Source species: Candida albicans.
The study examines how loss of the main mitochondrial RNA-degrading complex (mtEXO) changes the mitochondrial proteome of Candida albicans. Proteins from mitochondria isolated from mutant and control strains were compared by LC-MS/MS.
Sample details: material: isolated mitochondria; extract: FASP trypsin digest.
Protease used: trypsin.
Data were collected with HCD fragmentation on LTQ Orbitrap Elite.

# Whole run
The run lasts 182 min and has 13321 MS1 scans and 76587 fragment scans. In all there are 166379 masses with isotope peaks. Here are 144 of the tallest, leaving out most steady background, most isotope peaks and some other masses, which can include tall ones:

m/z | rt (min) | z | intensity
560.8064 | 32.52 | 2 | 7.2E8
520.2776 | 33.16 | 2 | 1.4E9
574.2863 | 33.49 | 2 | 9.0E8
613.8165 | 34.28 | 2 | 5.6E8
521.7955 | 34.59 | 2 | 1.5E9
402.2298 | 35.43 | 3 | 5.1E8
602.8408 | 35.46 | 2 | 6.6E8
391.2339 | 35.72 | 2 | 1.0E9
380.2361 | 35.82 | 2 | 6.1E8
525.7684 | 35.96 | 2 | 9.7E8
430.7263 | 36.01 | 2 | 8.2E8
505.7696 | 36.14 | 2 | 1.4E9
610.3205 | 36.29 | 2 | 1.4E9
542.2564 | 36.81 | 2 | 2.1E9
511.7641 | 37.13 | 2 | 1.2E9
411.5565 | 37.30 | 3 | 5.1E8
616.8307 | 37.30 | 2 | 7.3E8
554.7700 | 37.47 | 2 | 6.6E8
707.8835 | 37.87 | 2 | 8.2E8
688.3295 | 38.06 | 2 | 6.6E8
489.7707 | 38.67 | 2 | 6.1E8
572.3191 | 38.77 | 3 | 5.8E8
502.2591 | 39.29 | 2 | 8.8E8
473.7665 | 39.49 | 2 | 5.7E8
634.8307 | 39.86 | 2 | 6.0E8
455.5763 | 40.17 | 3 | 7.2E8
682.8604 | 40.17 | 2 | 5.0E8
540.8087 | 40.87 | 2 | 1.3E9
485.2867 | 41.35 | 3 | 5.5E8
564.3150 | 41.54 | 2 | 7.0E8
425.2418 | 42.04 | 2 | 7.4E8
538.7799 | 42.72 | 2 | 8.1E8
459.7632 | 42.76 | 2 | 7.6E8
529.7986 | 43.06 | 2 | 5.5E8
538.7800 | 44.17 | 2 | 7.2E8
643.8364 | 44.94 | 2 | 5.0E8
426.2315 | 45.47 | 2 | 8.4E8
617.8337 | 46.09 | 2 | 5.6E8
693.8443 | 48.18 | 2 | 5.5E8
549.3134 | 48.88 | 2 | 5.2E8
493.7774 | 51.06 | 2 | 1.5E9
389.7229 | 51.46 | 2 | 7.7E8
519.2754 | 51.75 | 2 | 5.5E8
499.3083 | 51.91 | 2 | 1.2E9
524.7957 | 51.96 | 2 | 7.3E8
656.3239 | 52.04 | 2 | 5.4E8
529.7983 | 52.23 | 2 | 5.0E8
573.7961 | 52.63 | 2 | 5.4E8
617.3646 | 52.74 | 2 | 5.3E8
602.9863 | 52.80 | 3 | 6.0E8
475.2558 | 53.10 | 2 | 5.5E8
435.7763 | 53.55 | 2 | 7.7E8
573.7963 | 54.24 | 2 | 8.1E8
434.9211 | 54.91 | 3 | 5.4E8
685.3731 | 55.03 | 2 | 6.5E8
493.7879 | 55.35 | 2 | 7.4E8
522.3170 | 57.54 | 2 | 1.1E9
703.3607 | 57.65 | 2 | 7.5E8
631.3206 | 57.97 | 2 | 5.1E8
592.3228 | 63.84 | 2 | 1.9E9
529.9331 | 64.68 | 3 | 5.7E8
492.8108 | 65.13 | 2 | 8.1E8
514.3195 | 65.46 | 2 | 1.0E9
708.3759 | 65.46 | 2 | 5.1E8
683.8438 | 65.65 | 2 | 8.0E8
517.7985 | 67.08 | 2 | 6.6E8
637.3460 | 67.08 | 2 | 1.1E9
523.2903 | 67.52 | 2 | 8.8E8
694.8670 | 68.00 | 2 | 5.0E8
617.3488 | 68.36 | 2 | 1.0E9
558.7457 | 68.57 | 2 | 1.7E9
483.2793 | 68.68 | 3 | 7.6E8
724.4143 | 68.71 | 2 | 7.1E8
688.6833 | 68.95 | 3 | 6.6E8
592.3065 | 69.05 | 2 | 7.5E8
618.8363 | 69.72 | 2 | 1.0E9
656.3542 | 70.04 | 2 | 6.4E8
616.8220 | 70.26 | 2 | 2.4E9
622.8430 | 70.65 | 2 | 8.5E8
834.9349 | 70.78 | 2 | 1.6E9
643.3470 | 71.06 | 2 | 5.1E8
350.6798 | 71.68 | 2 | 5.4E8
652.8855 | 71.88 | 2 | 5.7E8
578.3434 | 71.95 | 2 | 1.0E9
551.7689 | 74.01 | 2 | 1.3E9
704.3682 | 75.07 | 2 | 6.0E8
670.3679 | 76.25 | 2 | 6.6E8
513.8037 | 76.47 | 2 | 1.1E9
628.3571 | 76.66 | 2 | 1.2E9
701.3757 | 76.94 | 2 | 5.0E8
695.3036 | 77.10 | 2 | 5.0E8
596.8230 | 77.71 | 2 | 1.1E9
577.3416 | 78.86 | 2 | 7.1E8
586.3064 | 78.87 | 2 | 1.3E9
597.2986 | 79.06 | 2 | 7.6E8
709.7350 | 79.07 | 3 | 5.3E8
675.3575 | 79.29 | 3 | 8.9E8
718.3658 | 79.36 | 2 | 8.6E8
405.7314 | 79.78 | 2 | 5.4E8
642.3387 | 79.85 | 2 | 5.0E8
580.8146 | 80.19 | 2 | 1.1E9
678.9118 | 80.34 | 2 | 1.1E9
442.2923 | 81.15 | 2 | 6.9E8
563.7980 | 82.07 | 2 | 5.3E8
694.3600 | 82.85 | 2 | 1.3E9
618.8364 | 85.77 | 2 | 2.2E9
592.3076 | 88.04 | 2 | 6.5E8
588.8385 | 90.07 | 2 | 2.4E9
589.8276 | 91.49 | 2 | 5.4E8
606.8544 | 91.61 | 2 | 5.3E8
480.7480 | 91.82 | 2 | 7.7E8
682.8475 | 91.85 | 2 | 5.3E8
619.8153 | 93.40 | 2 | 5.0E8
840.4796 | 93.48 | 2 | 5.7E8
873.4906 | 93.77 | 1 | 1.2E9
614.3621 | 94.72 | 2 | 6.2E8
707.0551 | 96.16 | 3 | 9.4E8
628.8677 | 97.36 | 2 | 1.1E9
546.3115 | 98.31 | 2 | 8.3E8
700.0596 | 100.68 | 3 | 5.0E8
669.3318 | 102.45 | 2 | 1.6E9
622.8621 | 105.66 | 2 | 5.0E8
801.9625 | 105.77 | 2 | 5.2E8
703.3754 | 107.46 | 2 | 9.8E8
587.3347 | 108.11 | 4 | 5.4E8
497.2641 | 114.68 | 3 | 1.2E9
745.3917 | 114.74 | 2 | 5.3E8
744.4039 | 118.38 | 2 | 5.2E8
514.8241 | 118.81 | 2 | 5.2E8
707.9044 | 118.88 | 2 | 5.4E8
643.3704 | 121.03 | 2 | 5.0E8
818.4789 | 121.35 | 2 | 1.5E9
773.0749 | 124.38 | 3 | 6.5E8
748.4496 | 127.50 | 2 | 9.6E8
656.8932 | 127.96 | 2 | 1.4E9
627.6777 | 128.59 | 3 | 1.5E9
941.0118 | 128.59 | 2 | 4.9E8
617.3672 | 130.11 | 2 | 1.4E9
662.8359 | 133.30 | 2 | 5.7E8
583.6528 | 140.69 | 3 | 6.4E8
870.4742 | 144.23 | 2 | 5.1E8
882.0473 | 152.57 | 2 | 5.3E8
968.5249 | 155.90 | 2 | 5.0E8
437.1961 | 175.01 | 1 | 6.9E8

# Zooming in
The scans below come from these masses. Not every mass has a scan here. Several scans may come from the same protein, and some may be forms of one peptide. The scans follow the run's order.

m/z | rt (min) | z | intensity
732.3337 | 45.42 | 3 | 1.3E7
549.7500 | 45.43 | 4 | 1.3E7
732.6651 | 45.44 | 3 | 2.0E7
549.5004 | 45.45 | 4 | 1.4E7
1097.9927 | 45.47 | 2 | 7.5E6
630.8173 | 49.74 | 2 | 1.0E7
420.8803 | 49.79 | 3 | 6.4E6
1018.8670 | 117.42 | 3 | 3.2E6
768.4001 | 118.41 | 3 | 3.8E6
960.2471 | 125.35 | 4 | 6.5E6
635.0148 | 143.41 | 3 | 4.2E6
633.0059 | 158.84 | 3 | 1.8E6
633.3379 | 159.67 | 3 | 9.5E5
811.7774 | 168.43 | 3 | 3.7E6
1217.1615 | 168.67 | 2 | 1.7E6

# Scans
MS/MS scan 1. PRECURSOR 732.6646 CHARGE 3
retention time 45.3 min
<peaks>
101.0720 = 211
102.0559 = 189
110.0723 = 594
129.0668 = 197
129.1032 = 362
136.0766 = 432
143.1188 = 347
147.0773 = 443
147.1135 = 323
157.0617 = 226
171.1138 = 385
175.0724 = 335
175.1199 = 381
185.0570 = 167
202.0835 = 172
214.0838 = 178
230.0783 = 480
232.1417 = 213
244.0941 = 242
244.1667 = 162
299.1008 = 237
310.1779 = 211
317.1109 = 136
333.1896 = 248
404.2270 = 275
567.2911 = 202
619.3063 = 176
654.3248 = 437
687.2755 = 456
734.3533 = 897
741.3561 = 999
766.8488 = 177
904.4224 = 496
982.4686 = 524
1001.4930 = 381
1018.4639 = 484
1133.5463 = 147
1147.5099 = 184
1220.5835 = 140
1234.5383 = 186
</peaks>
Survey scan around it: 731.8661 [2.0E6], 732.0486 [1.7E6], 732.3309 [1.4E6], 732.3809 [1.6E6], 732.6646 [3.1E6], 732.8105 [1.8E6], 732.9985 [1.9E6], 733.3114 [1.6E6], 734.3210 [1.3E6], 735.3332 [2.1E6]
Identified fragments:
ion	m/z
y1 +K	147.1135
y2 +Y	310.1779
y8	982.4686
y12²⁺	766.8488
b2 +SS	175.0724
y1-H2O	129.1032
b2-H2O	157.0617
b3-H2O	244.0941
a2	147.0773
H immonium	110.0723
Y immonium	136.0766
Possible identities: {"SSSGSSGISYYHPYTSSHYK at M+1": 0.90}
Protein: 3-hydroxy-3-methylglutaryl-coenzyme A reductase 1 (HMG1, A0A1D8PD39)

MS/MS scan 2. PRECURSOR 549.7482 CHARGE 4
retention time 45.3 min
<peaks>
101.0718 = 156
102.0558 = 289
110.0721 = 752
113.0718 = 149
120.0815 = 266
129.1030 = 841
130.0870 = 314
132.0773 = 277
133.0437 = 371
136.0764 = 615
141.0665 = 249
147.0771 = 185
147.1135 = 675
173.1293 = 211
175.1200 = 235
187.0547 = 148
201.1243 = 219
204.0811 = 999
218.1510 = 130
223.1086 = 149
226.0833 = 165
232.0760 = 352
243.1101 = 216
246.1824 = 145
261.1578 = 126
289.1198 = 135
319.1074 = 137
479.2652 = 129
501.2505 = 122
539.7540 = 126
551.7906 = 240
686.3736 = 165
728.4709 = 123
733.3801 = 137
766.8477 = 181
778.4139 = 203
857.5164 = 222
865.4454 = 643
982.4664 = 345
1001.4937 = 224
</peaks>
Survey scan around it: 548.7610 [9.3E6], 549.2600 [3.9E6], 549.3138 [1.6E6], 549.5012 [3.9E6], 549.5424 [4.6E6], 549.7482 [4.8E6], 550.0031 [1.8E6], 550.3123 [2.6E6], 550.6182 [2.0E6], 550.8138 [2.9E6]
Identified fragments:
ion	m/z
y1 +K	147.1135
y8	982.4664
y12²⁺	766.8477
y1-H2O	129.1030
y1-NH3	130.0870
a2	147.0771
H immonium	110.0721
Y immonium	136.0764
Possible identities: {"SSSGSSGISYYHPYTSSHYK at M+1": 0.60}
Protein: 3-hydroxy-3-methylglutaryl-coenzyme A reductase 1 (HMG1, A0A1D8PD39), if the peptide is right

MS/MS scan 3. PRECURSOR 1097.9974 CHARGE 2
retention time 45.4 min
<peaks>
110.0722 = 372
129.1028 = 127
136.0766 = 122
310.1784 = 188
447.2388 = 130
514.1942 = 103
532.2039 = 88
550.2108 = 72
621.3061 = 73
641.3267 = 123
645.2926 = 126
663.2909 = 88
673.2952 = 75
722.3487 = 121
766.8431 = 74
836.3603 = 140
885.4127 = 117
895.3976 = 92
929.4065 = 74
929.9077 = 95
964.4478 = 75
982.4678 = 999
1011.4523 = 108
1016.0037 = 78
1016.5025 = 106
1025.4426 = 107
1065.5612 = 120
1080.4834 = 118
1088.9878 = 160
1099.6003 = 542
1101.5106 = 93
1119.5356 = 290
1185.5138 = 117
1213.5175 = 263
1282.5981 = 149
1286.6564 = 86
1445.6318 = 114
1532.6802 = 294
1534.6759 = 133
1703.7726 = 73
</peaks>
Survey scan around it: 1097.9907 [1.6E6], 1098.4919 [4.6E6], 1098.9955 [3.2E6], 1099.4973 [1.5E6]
Identified fragments:
ion	m/z
y2 +YK	310.1784
y3 +H	447.2388
y5 +SS	621.3061
y6 +T	722.3487
y7 +Y	885.4127
y8 +P	982.4678
y9 +H	1119.5356
y10 +Y	1282.5981
y11 +Y	1445.6318
y12 +S	1532.6802
y12²⁺	766.8431
y15²⁺ +SGI	895.3976
b7	550.2108
b8 +I	663.2909
b12	1213.5175
y1-H2O	129.1028
y8-H2O	964.4478
y9-H2O	1101.5106
y16-H2O²⁺	929.9077
b7-H2O	532.2039
b8-H2O	645.2926
a12	1185.5138
prec-H2O²⁺	1088.9878
internal PYTSSH	673.2952
H immonium	110.0722
Y immonium	136.0766
Possible identities: {"SSSGSSGISYYHPYTSSHYK": 0.99}
Protein: 3-hydroxy-3-methylglutaryl-coenzyme A reductase 1 (HMG1, A0A1D8PD39)

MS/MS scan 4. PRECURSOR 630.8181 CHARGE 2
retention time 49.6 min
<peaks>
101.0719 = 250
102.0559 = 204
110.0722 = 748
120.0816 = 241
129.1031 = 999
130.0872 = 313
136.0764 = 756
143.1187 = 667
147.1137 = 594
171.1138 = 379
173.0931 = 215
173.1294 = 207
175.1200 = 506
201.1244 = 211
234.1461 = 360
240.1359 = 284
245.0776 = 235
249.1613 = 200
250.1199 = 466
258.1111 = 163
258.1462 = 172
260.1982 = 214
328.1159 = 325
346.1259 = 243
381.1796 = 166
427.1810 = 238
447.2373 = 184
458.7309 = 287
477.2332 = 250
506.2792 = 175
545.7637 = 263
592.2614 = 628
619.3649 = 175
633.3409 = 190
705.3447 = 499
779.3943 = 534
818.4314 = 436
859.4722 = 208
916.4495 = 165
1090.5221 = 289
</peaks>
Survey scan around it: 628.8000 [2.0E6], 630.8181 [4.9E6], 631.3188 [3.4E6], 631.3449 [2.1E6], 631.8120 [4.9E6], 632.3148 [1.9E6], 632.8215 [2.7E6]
Identified fragments:
ion	m/z
y1 +R	175.1200
y4 +SML	506.2792
y5 +L	619.3649
y6 +C(+57.02)	779.3943
y7 +H	916.4495
y7²⁺	458.7309
y9 +SS	1090.5221
y9²⁺	545.7637
b2 +AV	171.1138
b3 +S	258.1462
b3-H2O	240.1359
a2	143.1187
H immonium	110.0722
Possible identities: {"AVSSHC(+57.02)LSMLR": 0.99}
Protein: 3-hydroxy-3-methylglutaryl-coenzyme A reductase 1 (HMG1, A0A1D8PD39)

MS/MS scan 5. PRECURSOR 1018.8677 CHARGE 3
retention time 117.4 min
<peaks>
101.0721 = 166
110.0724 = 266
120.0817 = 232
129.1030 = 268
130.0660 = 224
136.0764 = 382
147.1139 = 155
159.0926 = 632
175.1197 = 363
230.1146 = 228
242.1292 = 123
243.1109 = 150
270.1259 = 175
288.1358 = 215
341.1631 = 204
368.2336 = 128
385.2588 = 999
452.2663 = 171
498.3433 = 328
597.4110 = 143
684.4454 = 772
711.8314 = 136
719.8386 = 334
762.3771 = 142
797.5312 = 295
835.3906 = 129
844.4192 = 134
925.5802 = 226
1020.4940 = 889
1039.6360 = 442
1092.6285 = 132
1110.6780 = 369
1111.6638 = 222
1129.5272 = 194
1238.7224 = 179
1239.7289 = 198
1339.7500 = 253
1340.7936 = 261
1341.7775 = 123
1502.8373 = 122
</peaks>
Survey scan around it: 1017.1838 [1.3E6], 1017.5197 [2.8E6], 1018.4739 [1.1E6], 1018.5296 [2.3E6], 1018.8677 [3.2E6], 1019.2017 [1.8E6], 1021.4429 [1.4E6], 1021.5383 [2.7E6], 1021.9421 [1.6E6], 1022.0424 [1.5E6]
Identified fragments:
ion	m/z
y1 +R	175.1197
y3 +PL	385.2588
y4 +I	498.3433
y5 +V	597.4110
y6 +S	684.4454
y7 +I	797.5312
y8 +Q	925.5802
y9 +N	1039.6360
y10 +A	1110.6780
y11 +Q	1238.7224
y13 +YT	1502.8373
b2 +WT	288.1358
b7	844.4192
b12²⁺	719.8386
y3-NH3	368.2336
b2-H2O	270.1259
b3-H2O	341.1631
internal TQ	230.1146
internal NQ	243.1109
Q immonium	101.0721
H immonium	110.0724
Y immonium	136.0764
W immonium	159.0926
y11+i	1239.7289
Possible identities: {"WTAIDKEHINDDIYTQANQISVIPLR at M+1": 0.98}
Protein: 3-hydroxy-3-methylglutaryl-coenzyme A reductase 1 (HMG1, A0A1D8PD39)

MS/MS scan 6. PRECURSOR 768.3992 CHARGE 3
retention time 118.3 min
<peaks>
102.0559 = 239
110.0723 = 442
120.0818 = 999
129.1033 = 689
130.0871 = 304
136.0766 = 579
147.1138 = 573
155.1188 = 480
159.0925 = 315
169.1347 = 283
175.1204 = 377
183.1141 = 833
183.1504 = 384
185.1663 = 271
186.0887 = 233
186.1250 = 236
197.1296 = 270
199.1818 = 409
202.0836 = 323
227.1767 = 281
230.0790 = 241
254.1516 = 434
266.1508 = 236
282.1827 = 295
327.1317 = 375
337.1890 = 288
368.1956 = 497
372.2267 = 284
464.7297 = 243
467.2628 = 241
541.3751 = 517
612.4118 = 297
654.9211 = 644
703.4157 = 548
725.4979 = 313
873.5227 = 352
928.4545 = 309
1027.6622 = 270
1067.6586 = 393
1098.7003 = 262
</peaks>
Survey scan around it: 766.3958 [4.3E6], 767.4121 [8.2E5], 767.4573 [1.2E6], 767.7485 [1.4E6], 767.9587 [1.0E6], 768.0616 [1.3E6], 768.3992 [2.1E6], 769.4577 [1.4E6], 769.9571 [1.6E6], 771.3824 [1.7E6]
Identified fragments:
ion	m/z
y1 +R	175.1204
y7	703.4157
y9 +GI	873.5227
b8	928.4545
b8²⁺	464.7297
E immonium	102.0559
Possible identities: {"RTEDLQNALEEEGISSLVAAR at M+2": 0.60}
Protein: 3-hydroxy-3-methylglutaryl-coenzyme A reductase 1 (HMG1, A0A1D8PD39), if the peptide is right

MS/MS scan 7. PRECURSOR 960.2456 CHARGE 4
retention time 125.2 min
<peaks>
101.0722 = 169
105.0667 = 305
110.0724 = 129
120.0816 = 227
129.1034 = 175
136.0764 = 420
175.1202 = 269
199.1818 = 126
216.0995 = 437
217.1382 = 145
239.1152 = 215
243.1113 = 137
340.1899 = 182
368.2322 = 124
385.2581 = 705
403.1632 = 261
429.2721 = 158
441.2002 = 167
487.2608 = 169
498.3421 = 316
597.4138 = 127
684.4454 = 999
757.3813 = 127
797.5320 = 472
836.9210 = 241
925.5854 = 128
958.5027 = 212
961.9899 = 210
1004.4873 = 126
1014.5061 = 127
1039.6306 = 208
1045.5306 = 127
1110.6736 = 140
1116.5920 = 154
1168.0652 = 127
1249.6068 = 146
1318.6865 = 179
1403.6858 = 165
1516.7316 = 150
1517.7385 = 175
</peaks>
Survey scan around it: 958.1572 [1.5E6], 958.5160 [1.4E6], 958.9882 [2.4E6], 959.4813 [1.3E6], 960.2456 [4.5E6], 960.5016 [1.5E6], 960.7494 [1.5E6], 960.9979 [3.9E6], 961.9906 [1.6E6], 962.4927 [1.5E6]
Identified fragments:
ion	m/z
y1 +R	175.1202
y3 +PL	385.2581
y4 +I	498.3421
y5 +V	597.4138
y6 +S	684.4454
y7 +I	797.5320
y8 +Q	925.5854
y9 +N	1039.6306
y10 +A	1110.6736
b2 +SQ	216.0995
b20²⁺	1168.0652
b21²⁺ +Y	1249.6068
y3-NH3	368.2322
internal NQ	243.1113
internal PDLD	441.2002
Q immonium	101.0722
H immonium	110.0724
Y immonium	136.0764
Possible identities: {"SQPDLDKWTAIDKEHINDDIYTQANQISVIPLR at M+1": 0.85}
Protein: 3-hydroxy-3-methylglutaryl-coenzyme A reductase 1 (HMG1, A0A1D8PD39)

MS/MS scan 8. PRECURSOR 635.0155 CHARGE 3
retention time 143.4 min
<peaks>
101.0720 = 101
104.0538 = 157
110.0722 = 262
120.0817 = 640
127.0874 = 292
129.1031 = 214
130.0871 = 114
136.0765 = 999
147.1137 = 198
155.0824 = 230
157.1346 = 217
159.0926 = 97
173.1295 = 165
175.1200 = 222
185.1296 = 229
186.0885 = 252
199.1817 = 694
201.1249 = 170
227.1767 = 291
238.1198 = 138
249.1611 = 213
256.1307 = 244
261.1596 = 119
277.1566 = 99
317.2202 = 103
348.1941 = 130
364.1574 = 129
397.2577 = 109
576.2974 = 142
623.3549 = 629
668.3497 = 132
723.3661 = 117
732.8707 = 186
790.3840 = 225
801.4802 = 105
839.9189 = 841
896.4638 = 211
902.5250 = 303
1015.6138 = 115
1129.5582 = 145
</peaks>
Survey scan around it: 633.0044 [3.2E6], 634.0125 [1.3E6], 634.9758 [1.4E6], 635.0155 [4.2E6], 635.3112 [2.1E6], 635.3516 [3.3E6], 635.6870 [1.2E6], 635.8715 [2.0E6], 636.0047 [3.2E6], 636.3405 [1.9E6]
Identified fragments:
ion	m/z
y1 +K	147.1137
y3 +HI	397.2577
y5 +PE	623.3549
y9	1129.5582
b2 +IA	185.1296
b3 +Y	348.1941
y1-H2O	129.1031
y1-NH3	130.0871
a2	157.1346
H immonium	110.0722
Y immonium	136.0765
Possible identities: {"IAYLSIIDDYIPEHIK": 0.90}
Protein: 3-hydroxy-3-methylglutaryl-coenzyme A reductase 1 (HMG1, A0A1D8PD39)

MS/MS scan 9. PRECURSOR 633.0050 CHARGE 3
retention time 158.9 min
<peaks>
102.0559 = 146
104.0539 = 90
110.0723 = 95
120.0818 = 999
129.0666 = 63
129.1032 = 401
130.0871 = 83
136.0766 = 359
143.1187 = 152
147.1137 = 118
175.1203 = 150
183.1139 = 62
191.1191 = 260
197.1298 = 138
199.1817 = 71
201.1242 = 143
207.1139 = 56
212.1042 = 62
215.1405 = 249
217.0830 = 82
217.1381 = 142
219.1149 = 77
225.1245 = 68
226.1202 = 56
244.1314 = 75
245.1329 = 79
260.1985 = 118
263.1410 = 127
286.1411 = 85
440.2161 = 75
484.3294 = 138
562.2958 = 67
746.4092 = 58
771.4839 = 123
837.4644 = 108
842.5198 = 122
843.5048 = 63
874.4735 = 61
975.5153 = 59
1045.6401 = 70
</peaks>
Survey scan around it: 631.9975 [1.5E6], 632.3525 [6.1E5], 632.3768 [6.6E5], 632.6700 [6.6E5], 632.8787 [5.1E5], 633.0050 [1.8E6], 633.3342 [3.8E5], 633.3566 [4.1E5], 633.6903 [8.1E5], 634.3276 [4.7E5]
Identified fragments:
ion	m/z
y1 +R	175.1203
y5	562.2958
y7 +IA	746.4092
y9 +GA	874.4735
y10 +T	975.5153
b2 +ML	245.1329
a2	217.1381
E immonium	102.0559
M immonium	104.0539
F immonium	120.0818
Possible identities: {"MLSFLTEVTGAIAQTSAR at M+1": 0.85}
Protein: 3-hydroxy-3-methylglutaryl-coenzyme A reductase 1 (HMG1, A0A1D8PD39)

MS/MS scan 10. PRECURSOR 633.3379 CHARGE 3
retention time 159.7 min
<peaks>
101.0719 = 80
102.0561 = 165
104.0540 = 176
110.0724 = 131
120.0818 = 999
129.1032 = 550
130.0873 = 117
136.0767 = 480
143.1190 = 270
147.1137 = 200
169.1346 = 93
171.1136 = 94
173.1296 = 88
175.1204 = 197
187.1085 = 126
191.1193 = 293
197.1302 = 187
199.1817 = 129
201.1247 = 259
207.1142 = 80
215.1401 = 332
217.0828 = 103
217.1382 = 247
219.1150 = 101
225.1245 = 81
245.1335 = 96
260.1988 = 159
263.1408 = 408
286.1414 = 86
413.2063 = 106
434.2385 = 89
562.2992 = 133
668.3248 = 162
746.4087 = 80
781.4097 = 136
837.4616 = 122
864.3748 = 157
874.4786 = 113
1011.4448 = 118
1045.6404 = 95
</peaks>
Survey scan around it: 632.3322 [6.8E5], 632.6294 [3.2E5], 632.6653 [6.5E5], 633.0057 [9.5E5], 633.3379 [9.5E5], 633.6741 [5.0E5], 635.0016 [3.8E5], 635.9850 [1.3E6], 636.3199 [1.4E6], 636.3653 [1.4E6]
Identified fragments:
ion	m/z
y1 +R	175.1204
y4 +TSA	434.2385
y5 +Q	562.2992
y9	874.4786
b2 +ML	245.1335
a2	217.1382
Q immonium	101.0719
E immonium	102.0561
M immonium	104.0540
F immonium	120.0818
Possible identities: {"MLSFLTEVTGAIAQTSAR at M+2": 0.90}
Protein: 3-hydroxy-3-methylglutaryl-coenzyme A reductase 1 (HMG1, A0A1D8PD39)

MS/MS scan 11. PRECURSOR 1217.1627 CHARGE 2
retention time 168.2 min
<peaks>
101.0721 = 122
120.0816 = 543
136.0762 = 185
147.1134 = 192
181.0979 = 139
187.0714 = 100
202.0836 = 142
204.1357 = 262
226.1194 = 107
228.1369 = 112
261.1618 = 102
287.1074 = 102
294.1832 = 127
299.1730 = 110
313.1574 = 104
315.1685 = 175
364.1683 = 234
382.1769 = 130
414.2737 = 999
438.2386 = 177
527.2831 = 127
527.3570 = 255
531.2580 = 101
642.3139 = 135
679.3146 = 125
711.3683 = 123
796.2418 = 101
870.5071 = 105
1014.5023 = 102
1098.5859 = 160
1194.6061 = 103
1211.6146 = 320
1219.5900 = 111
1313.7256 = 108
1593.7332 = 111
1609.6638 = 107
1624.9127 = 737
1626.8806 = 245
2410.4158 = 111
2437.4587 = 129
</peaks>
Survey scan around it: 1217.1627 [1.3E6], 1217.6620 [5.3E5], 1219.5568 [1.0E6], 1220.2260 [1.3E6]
Identified fragments:
ion	m/z
y1 +K	147.1134
y2 +G	204.1357
y4 +PI	414.2737
y5 +I	527.3570
y8 +SQQ	870.5071
y12	1313.7256
y15 +PTL	1624.9127
b3 +FSF	382.1769
b3-H2O	364.1683
b6-NH3	679.3146
internal SN	202.0836
internal NI	228.1369
internal FL	261.1618
internal LSN	315.1685
internal PTLSQ	527.2831
internal PTLSQD	642.3139
Q immonium	101.0721
F immonium	120.0816
Possible identities: {"FSFLSNIPTLSQDISQQIPIGK": 0.90}
Protein: a variant or close relative of 3-hydroxy-3-methylglutaryl-coenzyme A reductase 1 (HMG1, A0A1D8PD39)

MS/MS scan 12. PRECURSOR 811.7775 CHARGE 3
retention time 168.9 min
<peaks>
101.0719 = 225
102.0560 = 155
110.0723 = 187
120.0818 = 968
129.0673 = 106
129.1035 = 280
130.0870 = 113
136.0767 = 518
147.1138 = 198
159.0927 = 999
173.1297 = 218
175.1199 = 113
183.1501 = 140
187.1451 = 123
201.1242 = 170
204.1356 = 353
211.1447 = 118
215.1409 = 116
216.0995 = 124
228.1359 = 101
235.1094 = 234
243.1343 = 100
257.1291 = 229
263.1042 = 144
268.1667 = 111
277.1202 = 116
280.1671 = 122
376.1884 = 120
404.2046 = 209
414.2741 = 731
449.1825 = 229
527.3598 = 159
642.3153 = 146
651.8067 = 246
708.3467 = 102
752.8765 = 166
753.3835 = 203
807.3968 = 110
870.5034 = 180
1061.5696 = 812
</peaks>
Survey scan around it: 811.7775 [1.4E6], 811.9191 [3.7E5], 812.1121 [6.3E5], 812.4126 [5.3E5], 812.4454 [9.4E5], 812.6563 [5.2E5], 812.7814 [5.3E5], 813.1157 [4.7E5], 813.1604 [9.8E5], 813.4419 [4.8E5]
Same neutral mass as scan 11, in a different charge state. Shared peaks include that scan's y1, y2, y4, y5 and y8.
Identified fragments:
ion	m/z
y1 +K	147.1138
y2 +G	204.1356
y4 +PI	414.2741
y5 +I	527.3598
y8 +SQQ	870.5034
b2 +FS	235.1094
y1-H2O	129.1035
y1-NH3	130.0870
internal PIG	268.1667
internal PTLSQD	642.3153
Q immonium	101.0719
F immonium	120.0818
Possible identities: {"FSFLSNIPTLSQDISQQIPIGK": 0.90}
Protein: a variant or close relative of 3-hydroxy-3-methylglutaryl-coenzyme A reductase 1 (HMG1, A0A1D8PD39)

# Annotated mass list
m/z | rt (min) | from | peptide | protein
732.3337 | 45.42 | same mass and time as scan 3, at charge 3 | SSSGSSGISYYHPYTSSHYK | HMG1
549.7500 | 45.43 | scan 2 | SSSGSSGISYYHPYTSSHYK at M+1 (uncertain) | HMG1, if the peptide is right
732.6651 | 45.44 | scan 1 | SSSGSSGISYYHPYTSSHYK at M+1 | HMG1
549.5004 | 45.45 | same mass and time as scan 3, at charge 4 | SSSGSSGISYYHPYTSSHYK | HMG1
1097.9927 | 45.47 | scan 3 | SSSGSSGISYYHPYTSSHYK | HMG1
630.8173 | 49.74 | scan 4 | AVSSHC(+57.02)LSMLR | HMG1
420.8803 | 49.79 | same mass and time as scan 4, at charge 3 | AVSSHC(+57.02)LSMLR | HMG1
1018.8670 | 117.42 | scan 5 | WTAIDKEHINDDIYTQANQISVIPLR at M+1 | HMG1
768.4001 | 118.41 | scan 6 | RTEDLQNALEEEGISSLVAAR at M+2 (uncertain) | HMG1, if the peptide is right
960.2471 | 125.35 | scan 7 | SQPDLDKWTAIDKEHINDDIYTQANQISVIPLR at M+1 | HMG1
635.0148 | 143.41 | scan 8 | IAYLSIIDDYIPEHIK | HMG1
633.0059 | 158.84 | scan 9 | MLSFLTEVTGAIAQTSAR at M+1 | HMG1
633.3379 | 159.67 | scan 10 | MLSFLTEVTGAIAQTSAR at M+2 | HMG1
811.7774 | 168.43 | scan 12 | FSFLSNIPTLSQDISQQIPIGK | a variant or close relative of HMG1
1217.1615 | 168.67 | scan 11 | FSFLSNIPTLSQDISQQIPIGK | a variant or close relative of HMG1

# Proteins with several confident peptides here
- Scans 1, 3, 4, 5, 7, 8, 9, 10, 11 and 12: 7 peptides of 3-hydroxy-3-methylglutaryl-coenzyme A reductase 1 (HMG1, A0A1D8PD39) or of its close relatives. Scans 2 and 6 may belong here too.